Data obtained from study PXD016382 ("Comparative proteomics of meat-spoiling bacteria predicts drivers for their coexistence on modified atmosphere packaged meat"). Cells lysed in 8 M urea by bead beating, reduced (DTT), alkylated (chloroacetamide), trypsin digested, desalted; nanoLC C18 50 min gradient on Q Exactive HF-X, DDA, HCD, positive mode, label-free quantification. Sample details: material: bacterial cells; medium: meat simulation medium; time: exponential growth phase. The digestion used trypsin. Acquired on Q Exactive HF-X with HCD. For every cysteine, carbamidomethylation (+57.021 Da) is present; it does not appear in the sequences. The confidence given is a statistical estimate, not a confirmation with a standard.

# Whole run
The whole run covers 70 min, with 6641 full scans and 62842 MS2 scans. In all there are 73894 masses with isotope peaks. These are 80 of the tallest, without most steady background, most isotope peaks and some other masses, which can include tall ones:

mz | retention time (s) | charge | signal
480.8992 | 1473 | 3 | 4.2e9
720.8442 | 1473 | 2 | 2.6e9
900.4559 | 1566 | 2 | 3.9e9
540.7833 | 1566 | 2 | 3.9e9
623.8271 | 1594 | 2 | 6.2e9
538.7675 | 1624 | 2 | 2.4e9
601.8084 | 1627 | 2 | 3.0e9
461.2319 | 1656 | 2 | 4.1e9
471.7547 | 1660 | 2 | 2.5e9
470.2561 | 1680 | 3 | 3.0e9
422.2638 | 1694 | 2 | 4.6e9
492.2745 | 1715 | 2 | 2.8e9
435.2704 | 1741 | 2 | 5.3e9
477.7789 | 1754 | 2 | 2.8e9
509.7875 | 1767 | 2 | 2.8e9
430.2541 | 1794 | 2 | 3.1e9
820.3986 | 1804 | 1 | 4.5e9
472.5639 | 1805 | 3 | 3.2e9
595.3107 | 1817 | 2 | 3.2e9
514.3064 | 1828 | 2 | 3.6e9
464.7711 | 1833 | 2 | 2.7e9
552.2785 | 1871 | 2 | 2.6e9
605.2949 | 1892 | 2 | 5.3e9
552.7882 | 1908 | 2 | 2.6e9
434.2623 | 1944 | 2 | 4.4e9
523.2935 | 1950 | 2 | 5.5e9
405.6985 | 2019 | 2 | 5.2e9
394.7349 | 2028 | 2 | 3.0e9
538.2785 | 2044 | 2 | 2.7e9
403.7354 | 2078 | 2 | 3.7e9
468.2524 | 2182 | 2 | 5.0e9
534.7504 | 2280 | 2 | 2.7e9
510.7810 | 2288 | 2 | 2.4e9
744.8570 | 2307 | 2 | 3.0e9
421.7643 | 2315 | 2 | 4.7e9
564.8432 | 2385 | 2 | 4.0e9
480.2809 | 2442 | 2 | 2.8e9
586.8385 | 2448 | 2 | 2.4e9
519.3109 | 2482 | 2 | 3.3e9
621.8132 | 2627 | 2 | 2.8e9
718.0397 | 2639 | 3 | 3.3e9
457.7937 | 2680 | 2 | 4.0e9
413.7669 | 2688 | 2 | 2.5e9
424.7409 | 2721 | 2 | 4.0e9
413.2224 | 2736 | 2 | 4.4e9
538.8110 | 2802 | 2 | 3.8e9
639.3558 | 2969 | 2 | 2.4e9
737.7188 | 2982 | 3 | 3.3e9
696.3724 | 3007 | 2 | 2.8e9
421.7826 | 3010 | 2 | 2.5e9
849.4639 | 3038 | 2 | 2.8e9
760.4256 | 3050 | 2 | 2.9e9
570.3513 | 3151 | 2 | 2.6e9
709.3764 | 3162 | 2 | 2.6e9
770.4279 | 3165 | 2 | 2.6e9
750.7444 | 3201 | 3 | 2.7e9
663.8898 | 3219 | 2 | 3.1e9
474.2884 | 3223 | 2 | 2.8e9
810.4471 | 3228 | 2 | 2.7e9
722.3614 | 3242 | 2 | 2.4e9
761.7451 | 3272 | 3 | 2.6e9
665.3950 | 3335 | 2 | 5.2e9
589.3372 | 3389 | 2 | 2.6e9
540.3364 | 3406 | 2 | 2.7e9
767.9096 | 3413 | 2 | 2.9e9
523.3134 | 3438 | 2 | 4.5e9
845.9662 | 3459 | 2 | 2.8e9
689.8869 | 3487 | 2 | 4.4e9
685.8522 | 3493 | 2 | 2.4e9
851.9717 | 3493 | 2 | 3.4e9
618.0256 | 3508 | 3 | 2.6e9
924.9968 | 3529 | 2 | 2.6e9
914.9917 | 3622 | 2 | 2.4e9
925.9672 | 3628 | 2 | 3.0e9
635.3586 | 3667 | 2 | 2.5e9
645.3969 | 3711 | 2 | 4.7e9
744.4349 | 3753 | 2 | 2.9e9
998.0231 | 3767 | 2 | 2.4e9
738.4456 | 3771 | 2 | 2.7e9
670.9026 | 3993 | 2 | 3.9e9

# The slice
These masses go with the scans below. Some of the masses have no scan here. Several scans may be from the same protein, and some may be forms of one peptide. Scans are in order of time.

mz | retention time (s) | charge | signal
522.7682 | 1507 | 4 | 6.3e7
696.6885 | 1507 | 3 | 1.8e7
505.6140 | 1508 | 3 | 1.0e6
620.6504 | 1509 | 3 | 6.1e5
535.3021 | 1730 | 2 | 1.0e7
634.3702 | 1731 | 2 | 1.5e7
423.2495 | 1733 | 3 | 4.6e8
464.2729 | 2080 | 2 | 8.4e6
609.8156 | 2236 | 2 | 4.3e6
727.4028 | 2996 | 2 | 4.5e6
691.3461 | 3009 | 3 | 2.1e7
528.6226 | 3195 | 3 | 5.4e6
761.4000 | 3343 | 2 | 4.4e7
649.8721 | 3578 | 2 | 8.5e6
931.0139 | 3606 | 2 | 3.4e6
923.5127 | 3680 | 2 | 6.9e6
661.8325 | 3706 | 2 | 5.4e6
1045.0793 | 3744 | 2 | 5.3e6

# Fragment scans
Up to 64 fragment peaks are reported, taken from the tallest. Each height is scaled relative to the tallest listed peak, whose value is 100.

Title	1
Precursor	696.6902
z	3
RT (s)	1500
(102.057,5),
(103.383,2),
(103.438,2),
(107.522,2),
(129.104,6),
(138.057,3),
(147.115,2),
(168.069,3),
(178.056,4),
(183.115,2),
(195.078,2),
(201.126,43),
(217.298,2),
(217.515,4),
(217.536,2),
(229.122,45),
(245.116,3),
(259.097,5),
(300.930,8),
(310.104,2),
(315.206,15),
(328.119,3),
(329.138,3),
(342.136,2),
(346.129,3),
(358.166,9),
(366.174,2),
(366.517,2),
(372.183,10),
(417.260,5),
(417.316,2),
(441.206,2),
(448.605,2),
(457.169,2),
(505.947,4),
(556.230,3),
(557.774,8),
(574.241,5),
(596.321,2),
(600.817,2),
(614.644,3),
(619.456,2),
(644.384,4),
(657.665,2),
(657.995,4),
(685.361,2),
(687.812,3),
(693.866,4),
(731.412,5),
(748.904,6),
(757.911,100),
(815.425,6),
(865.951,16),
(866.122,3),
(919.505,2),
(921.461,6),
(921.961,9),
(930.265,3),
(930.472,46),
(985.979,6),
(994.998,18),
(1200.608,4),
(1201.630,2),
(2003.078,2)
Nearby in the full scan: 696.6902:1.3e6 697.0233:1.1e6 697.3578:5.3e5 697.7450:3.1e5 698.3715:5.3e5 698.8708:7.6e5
Identified fragments: 147.115 y1 +K | 315.206 y3 +PA | 644.384 y7 | 731.412 y8 +S | 919.505 y10 +TS | 757.911 y16 2+ | 815.425 y17 2+ +D | 865.951 y18 2+ +T | 930.472 y19 2+ +E | 994.998 y20 2+ +E | 229.122 b2 +VE | 358.166 b3 +E | 574.241 b5 +TD | 129.104 y1-H2O | 748.904 y16-H2O 2+ | 921.461 y19-H2O 2+ | 921.961 y19-NH3 2+ | 985.979 y20-H2O 2+ | 441.206 b4-H2O | 556.230 b5-H2O | 201.126 a2 | 259.097 internal-EE | 328.119 internal-ETD-H2O | 346.129 internal-ETD | 596.321 internal-PGIRGD | 102.057 immonium E
Proposed peptide: VEETDPGIRGDTSSGGSKPAK
Chance of being right: 0.90

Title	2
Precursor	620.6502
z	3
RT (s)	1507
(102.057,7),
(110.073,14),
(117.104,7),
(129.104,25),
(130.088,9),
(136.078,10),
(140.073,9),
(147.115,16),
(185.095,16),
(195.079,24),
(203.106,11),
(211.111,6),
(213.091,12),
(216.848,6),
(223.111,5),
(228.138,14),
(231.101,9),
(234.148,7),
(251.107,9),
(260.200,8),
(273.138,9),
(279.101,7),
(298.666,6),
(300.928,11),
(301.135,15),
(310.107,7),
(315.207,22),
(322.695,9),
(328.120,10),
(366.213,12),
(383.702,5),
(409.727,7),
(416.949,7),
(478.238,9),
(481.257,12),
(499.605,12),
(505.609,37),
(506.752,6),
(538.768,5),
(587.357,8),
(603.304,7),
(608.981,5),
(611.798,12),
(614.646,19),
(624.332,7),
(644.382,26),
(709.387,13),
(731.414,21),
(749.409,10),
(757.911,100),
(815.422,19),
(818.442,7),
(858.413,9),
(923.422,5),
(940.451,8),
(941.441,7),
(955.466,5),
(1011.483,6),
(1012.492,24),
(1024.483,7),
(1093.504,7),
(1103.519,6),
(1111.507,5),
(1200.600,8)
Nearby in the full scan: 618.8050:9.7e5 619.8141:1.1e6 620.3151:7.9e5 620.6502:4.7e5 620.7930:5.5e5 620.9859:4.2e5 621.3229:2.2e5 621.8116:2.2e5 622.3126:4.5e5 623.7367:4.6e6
Compared with scan 1, the neutral mass is about 228.12 Da lighter. The two peak together, so the shorter may have broken off the longer in the ion source. The peaks in common include that scan's y1, y3, y7, y8, y16 2+ and y17 2+.
Identified fragments: 147.115 y1 +K | 315.207 y3 +PA | 587.357 y6 +GSK | 644.382 y7 +G | 322.695 y7 2+ | 731.414 y8 +S | 366.213 y8 2+ | 818.442 y9 +S | 409.727 y9 2+ | 624.332 y13 2+ | 709.387 y15 2+ +GI | 757.911 y16 2+ +P | 505.609 y16 3+ | 815.422 y17 2+ +D | 231.101 b2 +ET | 941.441 b9 | 129.104 y1-H2O | 130.088 y1-NH3 | 749.409 y16-NH3 2+ | 213.091 b2-H2O | 328.120 b3-H2O | 923.422 b9-H2O | 1024.483 b10-H2O | 1111.507 b11-H2O | 102.057 a1 | 203.106 a2 | 614.646 prec-H2O 3+
Proposed peptide: ETDPGIRGDTSSGGSKPAK
Chance of being right: 0.99

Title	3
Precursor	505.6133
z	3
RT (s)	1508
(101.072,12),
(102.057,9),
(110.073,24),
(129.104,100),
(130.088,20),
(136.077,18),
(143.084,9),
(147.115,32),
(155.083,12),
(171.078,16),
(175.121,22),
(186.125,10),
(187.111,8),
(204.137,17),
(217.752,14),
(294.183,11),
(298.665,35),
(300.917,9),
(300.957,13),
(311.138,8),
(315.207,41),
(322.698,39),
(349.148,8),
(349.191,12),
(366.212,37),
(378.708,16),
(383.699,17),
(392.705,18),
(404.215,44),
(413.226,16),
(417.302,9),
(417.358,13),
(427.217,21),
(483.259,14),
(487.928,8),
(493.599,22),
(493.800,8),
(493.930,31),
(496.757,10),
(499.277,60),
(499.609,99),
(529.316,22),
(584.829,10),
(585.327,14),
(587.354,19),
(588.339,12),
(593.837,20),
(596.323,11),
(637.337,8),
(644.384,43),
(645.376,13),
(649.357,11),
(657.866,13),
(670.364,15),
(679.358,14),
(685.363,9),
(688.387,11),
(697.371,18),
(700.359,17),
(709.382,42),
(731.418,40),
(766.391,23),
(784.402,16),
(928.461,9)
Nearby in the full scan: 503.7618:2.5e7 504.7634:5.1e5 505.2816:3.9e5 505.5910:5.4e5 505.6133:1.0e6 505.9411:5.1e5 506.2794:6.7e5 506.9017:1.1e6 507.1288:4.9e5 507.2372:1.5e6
Against scan 2, this peptide measures about 345.11 Da lighter. Shared peaks include scan 2's y1, y3, y6, y7, y7 2+, y8, y8 2+ and y15 2+. Moved by the same mass: scan 2's b9 to 596.323 (b6 here).
Identified fragments: 147.115 y1 +K | 315.207 y3 +PA | 587.354 y6 +GSK | 294.183 y6 2+ | 644.384 y7 +G | 322.698 y7 2+ | 731.418 y8 +S | 366.212 y8 2+ | 709.382 y15 2+ | 155.083 b2 +PG | 596.323 b6 | 298.665 b6 2+ | 697.371 b7 +T | 349.191 b7 2+ | 784.402 b8 +S | 392.705 b8 2+ | 928.461 b10 +SG | 129.104 y1-H2O | 130.088 y1-NH3 | 679.358 b7-H2O | 766.391 b8-H2O | 383.699 b8-H2O 2+ | 427.217 b9-H2O 2+ | 499.609 prec-H2O 3+
Proposed peptide: PGIRGDTSSGGSKPAK
Chance of being right: 0.90

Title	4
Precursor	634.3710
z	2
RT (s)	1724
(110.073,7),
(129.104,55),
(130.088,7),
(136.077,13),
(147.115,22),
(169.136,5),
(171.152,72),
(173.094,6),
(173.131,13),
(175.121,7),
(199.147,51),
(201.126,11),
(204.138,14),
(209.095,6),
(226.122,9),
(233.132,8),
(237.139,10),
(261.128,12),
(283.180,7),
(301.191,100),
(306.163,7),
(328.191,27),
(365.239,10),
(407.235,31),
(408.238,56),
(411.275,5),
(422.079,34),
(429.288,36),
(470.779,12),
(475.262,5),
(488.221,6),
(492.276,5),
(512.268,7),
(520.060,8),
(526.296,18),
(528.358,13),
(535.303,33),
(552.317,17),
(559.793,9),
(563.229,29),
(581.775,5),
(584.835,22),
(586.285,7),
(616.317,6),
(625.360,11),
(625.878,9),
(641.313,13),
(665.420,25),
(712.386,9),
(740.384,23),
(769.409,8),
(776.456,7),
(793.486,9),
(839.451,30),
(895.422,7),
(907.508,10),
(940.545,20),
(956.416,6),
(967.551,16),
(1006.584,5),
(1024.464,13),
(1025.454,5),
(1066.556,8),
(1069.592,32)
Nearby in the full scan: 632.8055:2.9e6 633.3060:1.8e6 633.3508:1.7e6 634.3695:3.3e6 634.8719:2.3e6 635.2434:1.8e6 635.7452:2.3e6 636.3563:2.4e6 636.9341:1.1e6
Identified fragments: 147.115 y1 +K | 204.138 y2 +G | 301.191 y3 +P | 429.288 y4 +K | 528.358 y5 +V | 665.420 y6 +H | 793.486 y7 +Q | 940.545 y8 +F | 470.779 y8 2+ | 1069.592 y9 +E | 535.303 y9 2+ | 584.835 y10 2+ +V | 199.147 b2 +VV | 328.191 b3 +E | 475.262 b4 +F | 740.384 b6 +QH | 839.451 b7 +V | 967.551 b8 +K | 129.104 y1-H2O | 130.088 y1-NH3 | 283.180 y3-H2O | 411.275 y4-H2O | 776.456 y7-NH3 | 526.296 y9-H2O 2+ | 552.317 b10-H2O 2+ | 171.152 a2 | 712.386 a6 | 625.360 prec-H2O 2+ | 237.139 internal-HV | 512.268 internal-FQHV | 110.073 immonium H
Proposed peptide: VVEFQHVKPGK
Chance of being right: 0.99

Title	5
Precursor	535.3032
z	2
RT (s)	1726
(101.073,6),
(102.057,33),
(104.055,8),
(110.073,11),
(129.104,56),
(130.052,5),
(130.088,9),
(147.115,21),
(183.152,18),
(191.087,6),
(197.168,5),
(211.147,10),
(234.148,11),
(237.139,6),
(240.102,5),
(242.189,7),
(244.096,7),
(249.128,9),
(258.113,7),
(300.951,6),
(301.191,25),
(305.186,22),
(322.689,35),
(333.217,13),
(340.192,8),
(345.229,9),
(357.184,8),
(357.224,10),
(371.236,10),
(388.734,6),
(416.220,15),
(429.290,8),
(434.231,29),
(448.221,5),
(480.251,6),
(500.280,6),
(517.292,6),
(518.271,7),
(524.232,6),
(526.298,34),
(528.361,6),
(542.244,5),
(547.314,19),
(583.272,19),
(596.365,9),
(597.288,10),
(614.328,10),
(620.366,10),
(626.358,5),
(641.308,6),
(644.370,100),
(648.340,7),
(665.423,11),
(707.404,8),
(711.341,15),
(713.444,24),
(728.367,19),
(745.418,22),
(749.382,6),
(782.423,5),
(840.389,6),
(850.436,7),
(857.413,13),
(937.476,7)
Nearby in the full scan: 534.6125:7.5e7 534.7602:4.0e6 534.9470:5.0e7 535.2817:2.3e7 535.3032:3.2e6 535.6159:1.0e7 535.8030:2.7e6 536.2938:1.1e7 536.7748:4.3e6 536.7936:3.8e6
Against scan 4, this peptide measures about 198.14 Da lighter. The two peak together, so the shorter may have broken off the longer in the ion source. Recurring here: that scan's y1, y3, y4, y5 and y6. Moved by the same mass: scan 4's b6 to 542.244 (b4 here), b7 to 641.308 (b5 here).
Identified fragments: 147.115 y1 +K | 301.191 y3 +PG | 429.290 y4 +K | 528.361 y5 +V | 665.423 y6 +H | 333.217 y6 2+ | 542.244 b4 | 641.308 b5 +V | 129.104 y1-H2O | 130.088 y1-NH3 | 388.734 y7-NH3 2+ | 524.232 b4-H2O | 102.057 a1 | 249.128 a2 | 526.298 prec-H2O 2+ | 101.073 immonium Q | 110.073 immonium H
Proposed peptide: EFQHVKPGK
Chance of being right: 0.75

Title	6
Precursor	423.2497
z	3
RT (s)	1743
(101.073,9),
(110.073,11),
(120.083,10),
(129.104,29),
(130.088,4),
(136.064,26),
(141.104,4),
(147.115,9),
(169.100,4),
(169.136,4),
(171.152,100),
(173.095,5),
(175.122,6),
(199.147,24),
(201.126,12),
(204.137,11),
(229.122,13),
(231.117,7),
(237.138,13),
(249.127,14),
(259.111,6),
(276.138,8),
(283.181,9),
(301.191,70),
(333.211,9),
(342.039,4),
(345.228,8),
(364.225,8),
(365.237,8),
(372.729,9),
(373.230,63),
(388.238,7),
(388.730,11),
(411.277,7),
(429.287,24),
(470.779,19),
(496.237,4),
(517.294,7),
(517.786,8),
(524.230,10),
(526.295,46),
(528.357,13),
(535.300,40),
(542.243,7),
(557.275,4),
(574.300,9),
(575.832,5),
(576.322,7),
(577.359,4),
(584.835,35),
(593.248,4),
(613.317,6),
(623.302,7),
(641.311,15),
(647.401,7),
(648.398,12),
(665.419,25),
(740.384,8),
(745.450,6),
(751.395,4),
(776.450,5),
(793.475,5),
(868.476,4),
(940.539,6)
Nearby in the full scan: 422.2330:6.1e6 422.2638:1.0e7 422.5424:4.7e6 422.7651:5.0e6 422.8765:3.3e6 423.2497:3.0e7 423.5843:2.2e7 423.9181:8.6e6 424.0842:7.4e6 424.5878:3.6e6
The same neutral mass as scan 4, at another charge and at about the same time. Recurring here: scan 4's y3, y4, y5, y6, y7, y8 2+, y9 2+ and y10 2+.
Identified fragments: 147.115 y1 +K | 204.137 y2 +G | 301.191 y3 +P | 429.287 y4 +K | 528.357 y5 +V | 665.419 y6 +H | 333.211 y6 2+ | 793.475 y7 +Q | 470.779 y8 2+ +F | 535.300 y9 2+ +E | 584.835 y10 2+ +V | 199.147 b2 +VV | 740.384 b6 | 129.104 y1-H2O | 130.088 y1-NH3 | 283.181 y3-H2O | 411.277 y4-H2O | 648.398 y6-NH3 | 776.450 y7-NH3 | 388.730 y7-NH3 2+ | 526.295 y9-H2O 2+ | 575.832 y10-H2O 2+ | 576.322 y10-NH3 2+ | 171.152 a2 | 201.126 internal-VE-CO | 229.122 internal-VE | 237.138 internal-HV | 276.138 internal-FQ | 365.237 internal-HVK | 542.243 internal-EFQH | 101.073 immonium Q | 110.073 immonium H | 120.083 immonium F
Proposed peptide: VVEFQHVKPGK
Chance of being right: 0.99

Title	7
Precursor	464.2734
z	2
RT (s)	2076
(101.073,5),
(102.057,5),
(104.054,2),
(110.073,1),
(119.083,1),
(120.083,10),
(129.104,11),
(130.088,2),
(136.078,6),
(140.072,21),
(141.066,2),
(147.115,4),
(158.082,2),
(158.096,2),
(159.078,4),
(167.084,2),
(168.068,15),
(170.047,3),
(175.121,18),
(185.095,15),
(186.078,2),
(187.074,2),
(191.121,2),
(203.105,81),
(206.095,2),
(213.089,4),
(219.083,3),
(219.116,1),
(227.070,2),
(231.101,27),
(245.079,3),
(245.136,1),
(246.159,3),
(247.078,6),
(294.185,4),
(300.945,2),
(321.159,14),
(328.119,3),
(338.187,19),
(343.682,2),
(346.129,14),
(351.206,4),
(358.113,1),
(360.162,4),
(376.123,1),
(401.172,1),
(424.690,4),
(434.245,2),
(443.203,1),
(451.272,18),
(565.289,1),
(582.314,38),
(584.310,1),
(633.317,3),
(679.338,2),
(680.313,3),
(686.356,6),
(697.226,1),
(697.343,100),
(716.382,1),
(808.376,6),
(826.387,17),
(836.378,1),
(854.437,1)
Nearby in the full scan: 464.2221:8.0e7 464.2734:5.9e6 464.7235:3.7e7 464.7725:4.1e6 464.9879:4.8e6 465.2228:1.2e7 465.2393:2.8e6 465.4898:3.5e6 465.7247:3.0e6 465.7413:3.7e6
Identified fragments: 175.121 y1 +R | 246.159 y2 +A | 686.356 y6 | 343.682 y6 2+
Proposed peptide: KLPDLDAR
Chance of being right: 0.90

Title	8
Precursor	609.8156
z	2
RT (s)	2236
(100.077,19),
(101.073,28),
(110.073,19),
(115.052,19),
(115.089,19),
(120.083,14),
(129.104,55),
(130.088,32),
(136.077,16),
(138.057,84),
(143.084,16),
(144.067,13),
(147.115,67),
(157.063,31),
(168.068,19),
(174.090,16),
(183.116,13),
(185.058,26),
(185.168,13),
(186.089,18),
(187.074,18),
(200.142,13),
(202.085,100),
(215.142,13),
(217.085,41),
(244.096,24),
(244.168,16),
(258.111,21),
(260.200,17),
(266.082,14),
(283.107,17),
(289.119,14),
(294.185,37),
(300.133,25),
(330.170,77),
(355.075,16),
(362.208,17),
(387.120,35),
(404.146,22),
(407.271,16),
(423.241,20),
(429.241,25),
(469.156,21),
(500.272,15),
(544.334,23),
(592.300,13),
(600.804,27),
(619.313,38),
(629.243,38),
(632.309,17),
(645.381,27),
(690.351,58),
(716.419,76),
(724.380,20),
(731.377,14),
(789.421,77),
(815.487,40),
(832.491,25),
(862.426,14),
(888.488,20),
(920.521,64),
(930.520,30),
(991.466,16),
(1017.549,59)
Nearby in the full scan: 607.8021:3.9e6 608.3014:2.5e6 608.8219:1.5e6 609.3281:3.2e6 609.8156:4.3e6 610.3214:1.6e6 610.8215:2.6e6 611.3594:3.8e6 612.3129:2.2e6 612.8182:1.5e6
Identified fragments: 147.115 y1 +K | 294.185 y2 +F | 407.271 y3 +I | 544.334 y4 +H | 645.381 y5 +T | 716.419 y6 +A | 815.487 y7 +V | 930.520 y8 +D | 1017.549 y9 +S | 202.085 b2 +SN | 289.119 b3 +S | 404.146 b4 +D | 129.104 y1-H2O | 130.088 y1-NH3 | 500.272 y9-H2O 2+ | 185.058 b2-NH3 | 387.120 b4-NH3 | 174.090 a2 | 423.241 internal-ATHI | 110.073 immonium H | 120.083 immonium F
Proposed peptide: SNSDVATHIFK
Chance of being right: 0.99
Another precursor seems to contribute: QVEMVDVNER (2+), giving 632.309 y5 | 731.377 y6 | 862.426 y7 | 991.466 y8

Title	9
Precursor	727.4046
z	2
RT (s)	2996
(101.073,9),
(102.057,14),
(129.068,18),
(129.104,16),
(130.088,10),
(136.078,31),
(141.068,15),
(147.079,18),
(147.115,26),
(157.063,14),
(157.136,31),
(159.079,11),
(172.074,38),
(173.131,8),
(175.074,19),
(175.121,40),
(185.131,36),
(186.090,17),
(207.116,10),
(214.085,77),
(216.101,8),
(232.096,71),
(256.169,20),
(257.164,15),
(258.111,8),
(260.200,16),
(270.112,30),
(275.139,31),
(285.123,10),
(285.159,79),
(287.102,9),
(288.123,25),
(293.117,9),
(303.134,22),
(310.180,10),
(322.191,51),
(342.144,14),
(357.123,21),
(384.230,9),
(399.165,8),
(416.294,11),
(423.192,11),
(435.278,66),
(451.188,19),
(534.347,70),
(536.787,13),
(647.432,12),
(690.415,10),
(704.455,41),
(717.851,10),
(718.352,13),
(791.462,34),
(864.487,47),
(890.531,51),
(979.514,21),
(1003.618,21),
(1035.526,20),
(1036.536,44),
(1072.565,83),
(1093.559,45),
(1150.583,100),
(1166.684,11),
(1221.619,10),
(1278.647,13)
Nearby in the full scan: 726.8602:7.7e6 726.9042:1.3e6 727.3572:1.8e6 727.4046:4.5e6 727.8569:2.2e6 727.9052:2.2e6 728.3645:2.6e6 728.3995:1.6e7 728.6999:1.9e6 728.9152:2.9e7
Identified fragments: 147.115 y1 +K | 260.200 y2 +I | 690.415 y6 | 791.462 y7 +T | 890.531 y8 +V | 1003.618 y9 +I | 1166.684 y10 +Y | 159.079 b2 +AS | 288.123 b3 +E | 451.188 b4 +Y | 129.104 y1-H2O | 130.088 y1-NH3 | 141.068 b2-H2O | 270.112 b3-H2O | 423.192 a4 | 102.057 immonium E | 136.078 immonium Y
Proposed peptide: ASEYIVTTESIIK
Chance of being right: 0.99
Another precursor seems to contribute: SSGAGGGDCGIVLFR (2+), giving 175.074 b2 | 175.121 y1 | 232.096 b3 | 303.134 b4 | 322.191 y2 | 435.278 y3 | 534.347 y4 | 647.432 y5 | 704.455 y6 | 864.487 y7 | 979.514 y8 | 1036.536 y9 | 1093.559 y10 | 1150.583 y11 | 1221.619 y12 | 1278.647 y13

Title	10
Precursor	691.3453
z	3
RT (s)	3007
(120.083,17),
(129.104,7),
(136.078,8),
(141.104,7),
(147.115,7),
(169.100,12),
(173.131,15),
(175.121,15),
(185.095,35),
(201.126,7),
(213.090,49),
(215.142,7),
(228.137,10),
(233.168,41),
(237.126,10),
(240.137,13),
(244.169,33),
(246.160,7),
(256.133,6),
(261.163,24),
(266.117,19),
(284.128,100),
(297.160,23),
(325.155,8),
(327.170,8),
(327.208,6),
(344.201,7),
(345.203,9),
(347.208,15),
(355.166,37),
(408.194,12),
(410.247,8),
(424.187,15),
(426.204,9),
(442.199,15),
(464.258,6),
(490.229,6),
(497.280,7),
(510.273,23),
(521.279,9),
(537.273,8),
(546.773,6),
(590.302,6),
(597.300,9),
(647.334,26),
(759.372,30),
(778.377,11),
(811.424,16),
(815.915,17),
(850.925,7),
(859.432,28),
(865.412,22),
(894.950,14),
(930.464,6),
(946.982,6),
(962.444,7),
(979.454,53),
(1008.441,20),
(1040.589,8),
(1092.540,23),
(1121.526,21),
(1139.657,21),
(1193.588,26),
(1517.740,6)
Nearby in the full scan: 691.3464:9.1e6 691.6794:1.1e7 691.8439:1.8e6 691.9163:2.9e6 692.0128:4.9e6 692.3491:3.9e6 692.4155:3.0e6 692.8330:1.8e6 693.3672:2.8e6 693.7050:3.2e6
Identified fragments: no ion series assigned
Proposed peptide: no peptide assigned

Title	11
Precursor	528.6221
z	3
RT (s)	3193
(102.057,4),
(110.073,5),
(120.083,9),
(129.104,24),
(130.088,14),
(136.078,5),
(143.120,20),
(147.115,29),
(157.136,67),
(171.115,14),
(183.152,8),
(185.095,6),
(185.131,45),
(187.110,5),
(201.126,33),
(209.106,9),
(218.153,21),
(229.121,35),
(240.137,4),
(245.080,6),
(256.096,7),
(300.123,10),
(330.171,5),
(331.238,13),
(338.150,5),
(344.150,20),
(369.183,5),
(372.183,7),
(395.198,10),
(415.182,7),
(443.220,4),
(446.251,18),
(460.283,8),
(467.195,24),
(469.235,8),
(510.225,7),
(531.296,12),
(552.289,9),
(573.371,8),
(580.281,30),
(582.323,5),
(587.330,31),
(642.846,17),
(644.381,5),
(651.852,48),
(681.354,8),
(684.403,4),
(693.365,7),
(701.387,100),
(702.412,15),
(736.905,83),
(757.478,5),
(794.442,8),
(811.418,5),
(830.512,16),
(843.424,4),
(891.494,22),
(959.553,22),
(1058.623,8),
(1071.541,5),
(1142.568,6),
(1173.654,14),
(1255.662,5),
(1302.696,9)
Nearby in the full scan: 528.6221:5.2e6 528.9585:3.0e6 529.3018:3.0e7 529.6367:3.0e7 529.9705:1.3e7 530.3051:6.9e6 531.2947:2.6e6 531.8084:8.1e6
Identified fragments: 147.115 y1 +K | 229.121 y3 2+ +FY | 701.387 b8 | 130.088 y1-NH3 | 120.083 immonium F | 136.078 immonium Y
Proposed peptide: TIGLATGSTPLDFYK
Chance of being right: 0.40
Not ruled out: EVIHFYEKVFGSK selected as M+1 - 0.15
Another sequence also explains some of the peaks.

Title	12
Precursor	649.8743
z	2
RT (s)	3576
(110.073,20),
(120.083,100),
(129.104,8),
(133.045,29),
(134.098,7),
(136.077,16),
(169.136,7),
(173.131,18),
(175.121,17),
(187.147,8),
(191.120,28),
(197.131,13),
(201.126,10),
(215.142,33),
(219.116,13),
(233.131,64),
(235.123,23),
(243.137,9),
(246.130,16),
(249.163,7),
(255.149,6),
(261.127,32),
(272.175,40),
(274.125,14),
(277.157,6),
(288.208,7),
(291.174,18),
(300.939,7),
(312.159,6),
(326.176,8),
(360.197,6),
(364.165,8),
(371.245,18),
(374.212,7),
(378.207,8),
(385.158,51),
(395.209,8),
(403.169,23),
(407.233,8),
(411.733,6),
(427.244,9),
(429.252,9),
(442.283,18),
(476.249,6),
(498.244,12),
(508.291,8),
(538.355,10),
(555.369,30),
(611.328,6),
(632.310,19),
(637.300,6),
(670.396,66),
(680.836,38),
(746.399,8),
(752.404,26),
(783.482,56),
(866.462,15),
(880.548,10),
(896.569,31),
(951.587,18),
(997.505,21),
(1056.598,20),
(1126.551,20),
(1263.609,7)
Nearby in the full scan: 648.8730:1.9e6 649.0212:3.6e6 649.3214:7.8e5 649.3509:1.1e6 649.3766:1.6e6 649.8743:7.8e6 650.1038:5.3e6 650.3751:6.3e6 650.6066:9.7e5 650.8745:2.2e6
Identified fragments: 175.121 y1 +R | 272.175 y2 +P | 371.245 y3 +V | 442.283 y4 +A | 555.369 y5 +L | 670.396 y6 +D | 783.482 y7 +I | 896.569 y8 +L | 1056.598 y9 +C | 243.137 b2 +EL | 403.169 b3 +C | 255.149 y2-NH3 | 385.158 b3-H2O | 498.244 b4-H2O | 611.328 b5-H2O | 215.142 a2 | 133.045 immonium C(cam)
Proposed peptide: ELCLIDLAVPR
Chance of being right: 0.90

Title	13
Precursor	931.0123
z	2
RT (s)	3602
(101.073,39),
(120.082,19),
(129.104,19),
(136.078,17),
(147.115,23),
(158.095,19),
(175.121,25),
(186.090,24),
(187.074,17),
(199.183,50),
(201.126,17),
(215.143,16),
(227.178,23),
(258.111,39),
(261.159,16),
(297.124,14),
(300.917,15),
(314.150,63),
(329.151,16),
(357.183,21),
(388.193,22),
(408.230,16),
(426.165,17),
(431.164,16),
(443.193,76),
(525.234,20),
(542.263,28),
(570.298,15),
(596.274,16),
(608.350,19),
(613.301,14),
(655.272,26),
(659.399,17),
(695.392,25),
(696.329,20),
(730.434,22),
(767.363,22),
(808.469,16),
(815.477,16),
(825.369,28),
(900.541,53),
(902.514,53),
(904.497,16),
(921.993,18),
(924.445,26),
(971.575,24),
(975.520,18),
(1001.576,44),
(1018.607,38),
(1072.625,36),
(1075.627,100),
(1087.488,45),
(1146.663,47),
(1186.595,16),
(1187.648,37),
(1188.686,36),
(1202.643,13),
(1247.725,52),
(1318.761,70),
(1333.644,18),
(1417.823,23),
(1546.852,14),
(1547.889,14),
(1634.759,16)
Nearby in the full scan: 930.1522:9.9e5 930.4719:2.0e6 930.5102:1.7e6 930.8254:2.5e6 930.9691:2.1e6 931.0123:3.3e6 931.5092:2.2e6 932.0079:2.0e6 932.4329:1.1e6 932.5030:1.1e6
Identified fragments: 147.115 y1 +K | 261.159 y2 +N | 408.230 y3 +F | 608.350 y5 +SL | 808.469 y7 +LS | 1018.607 y9 +PI | 1075.627 y10 +G | 1146.663 y11 +A | 1247.725 y12 +T | 1318.761 y13 +A | 1417.823 y14 +V | 186.090 b2 +NA | 314.150 b3 +Q | 443.193 b4 +E | 542.263 b5 +V | 613.301 b6 +A | 129.104 y1-H2O | 1001.576 y9-NH3 | 297.124 b3-NH3 | 426.165 b4-NH3 | 525.234 b5-NH3 | 596.274 b6-NH3 | 158.095 a2 | 921.993 prec-NH3 2+ | 199.183 internal-IL-CO | 201.126 internal-LS | 227.178 internal-IL | 258.111 internal-QE | 329.151 internal-AQE | 357.183 internal-QEV | 101.073 immonium Q | 120.082 immonium F
Proposed peptide: NAQEVATAGPILSSLFNK selected as M+1
Chance of being right: 0.99

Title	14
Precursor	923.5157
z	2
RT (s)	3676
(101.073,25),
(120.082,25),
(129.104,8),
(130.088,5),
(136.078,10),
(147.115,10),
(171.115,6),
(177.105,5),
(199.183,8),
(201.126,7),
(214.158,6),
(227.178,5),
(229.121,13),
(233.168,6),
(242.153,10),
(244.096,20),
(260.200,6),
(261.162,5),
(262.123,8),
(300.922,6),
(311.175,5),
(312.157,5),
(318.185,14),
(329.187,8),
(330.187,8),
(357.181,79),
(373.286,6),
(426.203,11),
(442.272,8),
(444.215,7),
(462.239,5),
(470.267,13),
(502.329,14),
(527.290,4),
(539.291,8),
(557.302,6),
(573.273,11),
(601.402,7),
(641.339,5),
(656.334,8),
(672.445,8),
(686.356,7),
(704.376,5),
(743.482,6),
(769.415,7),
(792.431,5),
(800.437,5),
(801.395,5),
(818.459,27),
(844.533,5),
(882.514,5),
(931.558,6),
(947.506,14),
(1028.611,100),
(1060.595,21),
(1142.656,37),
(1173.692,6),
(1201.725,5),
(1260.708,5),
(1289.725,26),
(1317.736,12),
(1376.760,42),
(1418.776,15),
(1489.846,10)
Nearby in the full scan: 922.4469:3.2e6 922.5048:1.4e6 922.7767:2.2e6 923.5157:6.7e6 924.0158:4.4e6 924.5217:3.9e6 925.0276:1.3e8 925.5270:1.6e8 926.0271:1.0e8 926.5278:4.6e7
Identified fragments: 147.115 y1 +K | 260.200 y2 +L | 373.286 y3 +L | 502.329 y4 +E | 601.402 y5 +V | 743.482 y7 +AA | 844.533 y8 +T | 931.558 y9 +S | 1028.611 y10 +P | 1142.656 y11 +N | 1289.725 y12 +F | 1376.760 y13 +S | 1489.846 y14 +L | 229.121 b2 +ID | 357.181 b3 +Q | 470.267 b4 +L | 557.302 b5 +S | 704.376 b6 +F | 129.104 y1-H2O | 130.088 y1-NH3 | 539.291 b5-H2O | 686.356 b6-H2O | 801.395 b7-NH3 | 201.126 a2 | 329.187 a3 | 442.272 a4 | 171.115 internal-AV | 199.183 internal-LL-CO | 214.158 internal-QL-CO | 227.178 internal-LL | 242.153 internal-QL | 244.096 internal-DQ | 262.123 internal-FN | 444.215 internal-DQLS | 462.239 internal-LSFN | 527.290 internal-PSTAAV | 101.073 immonium Q | 120.082 immonium F
Proposed peptide: IDQLSFNPSTAAVELLK
Chance of being right: 0.99

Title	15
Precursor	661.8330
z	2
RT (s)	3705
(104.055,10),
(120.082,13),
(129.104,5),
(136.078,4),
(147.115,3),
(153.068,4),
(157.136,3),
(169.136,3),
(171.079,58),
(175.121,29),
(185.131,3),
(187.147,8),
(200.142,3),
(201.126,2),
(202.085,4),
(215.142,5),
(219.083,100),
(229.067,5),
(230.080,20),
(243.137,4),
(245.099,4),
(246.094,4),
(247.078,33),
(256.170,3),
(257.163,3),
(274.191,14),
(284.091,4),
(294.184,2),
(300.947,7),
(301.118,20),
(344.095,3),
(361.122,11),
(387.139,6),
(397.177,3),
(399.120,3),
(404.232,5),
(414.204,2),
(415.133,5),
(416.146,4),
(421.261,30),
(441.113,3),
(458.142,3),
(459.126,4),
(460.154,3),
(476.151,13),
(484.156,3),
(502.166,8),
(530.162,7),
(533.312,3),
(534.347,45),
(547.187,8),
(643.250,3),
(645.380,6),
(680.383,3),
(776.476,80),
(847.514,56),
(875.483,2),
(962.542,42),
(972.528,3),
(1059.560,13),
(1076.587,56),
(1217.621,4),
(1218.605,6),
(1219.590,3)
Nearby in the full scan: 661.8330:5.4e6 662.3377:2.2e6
Identified fragments: 175.121 y1 +R | 274.191 y2 +V | 421.261 y3 +F | 534.347 y4 +L | 776.476 y6 +LE | 847.514 y7 +A | 962.542 y8 +D | 1076.587 y9 +N | 247.078 b2 +DM | 361.122 b3 +N | 476.151 b4 +D | 547.187 b5 +A | 257.163 y2-NH3 | 404.232 y3-NH3 | 645.380 y5-H2O | 1059.560 y9-NH3 | 229.067 b2-H2O | 344.095 b3-NH3 | 458.142 b4-H2O | 459.126 b4-NH3 | 530.162 b5-NH3 | 643.250 b6-NH3 | 219.083 a2 | 157.136 internal-AL-CO | 185.131 internal-AL | 202.085 internal-ND-CO | 215.142 internal-LE-CO | 230.080 internal-ND | 243.137 internal-LE | 246.094 internal-MN | 301.118 internal-NDA | 414.204 internal-NDAL | 104.055 immonium M | 120.082 immonium F
Proposed peptide: DMNDALELFVR
Chance of being right: 0.99

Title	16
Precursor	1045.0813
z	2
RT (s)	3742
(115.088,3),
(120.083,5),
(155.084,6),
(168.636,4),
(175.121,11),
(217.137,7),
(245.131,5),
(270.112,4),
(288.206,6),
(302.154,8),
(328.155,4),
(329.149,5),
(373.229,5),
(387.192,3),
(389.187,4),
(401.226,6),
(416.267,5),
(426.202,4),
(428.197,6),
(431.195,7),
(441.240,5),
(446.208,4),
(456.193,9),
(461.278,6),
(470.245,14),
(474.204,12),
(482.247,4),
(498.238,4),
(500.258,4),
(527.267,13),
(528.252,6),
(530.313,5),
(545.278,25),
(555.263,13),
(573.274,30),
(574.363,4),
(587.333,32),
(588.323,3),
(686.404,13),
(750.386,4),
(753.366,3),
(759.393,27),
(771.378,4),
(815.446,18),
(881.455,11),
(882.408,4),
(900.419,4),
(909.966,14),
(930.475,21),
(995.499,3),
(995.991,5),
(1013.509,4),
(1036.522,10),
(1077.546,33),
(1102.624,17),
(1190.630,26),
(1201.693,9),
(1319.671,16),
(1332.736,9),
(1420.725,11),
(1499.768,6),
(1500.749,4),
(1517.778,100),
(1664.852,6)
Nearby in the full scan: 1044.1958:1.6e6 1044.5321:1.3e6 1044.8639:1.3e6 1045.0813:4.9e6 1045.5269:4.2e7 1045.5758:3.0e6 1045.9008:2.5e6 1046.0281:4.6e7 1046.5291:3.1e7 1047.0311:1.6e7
Identified fragments: 461.278 y4 | 574.363 y5 +L | 1102.624 y10 | 1201.693 y11 +V | 1332.736 y12 +M | 815.446 y15-H2O 2+
Proposed peptide: VATGLDSLMVGETQILSQVK
Chance of being right: 0.90
Another precursor seems to contribute: VGDGPFPTELFDEVGNQIR (2+), giving 175.121 y1 | 288.206 y2 | 329.149 b4 | 416.267 y3 | 426.202 b5 | 530.313 y4 | 573.274 b6 | 587.333 y5 | 686.404 y6 | 771.378 b8 | 900.419 b9 | 930.475 y8 | 1013.509 b10 | 1077.546 y9 | 1190.630 y10 | 1319.671 y11 | 1420.725 y12 | 1517.778 y13 | 1664.852 y14

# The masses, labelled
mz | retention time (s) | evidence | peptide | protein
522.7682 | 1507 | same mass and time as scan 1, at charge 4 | VEETDPGIRGDTSSGGSKPAK | efp
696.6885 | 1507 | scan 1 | VEETDPGIRGDTSSGGSKPAK | efp
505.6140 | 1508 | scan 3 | PGIRGDTSSGGSKPAK | efp
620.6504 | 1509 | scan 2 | ETDPGIRGDTSSGGSKPAK | efp
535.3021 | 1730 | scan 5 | EFQHVKPGK (uncertain) | efp, if the peptide is right
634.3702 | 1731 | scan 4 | VVEFQHVKPGK | efp
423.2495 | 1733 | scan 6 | VVEFQHVKPGK | efp
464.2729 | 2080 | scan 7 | KLPDLDAR | hemA
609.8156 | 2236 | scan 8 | SNSDVATHIFK | hemA
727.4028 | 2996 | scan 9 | ASEYIVTTESIIK | hemA
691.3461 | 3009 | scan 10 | no label | -
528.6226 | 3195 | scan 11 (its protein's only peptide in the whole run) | TIGLATGSTPLDFYK (only a guess) | nagB, if the peptide is right (rests on one peptide)
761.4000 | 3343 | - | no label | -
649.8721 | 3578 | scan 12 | ELCLIDLAVPR | hemA
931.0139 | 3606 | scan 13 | NAQEVATAGPILSSLFNK selected as M+1 | hemA
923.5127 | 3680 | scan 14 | IDQLSFNPSTAAVELLK | hemA
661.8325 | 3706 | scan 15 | DMNDALELFVR | hemA
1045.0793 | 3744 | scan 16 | VATGLDSLMVGETQILSQVK | hemA

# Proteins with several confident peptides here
- Scans 1, 2, 3, 4 and 6: 4 peptides of Elongation factor P (efp, A0AAW9K1X3). These scans cover residues 22-32 and 133-153 of its 185 residues. Scan 5 may belong here too.
- Scans 7, 8, 9, 12, 13, 14, 15 and 16: 8 peptides of Glutamyl-tRNA reductase (hemA, A0AAW9JNL3). These scans cover residues 92-122, 127-144, 158-174, 267-279, 290-300, 383-390 and 425-435 of its 462 residues.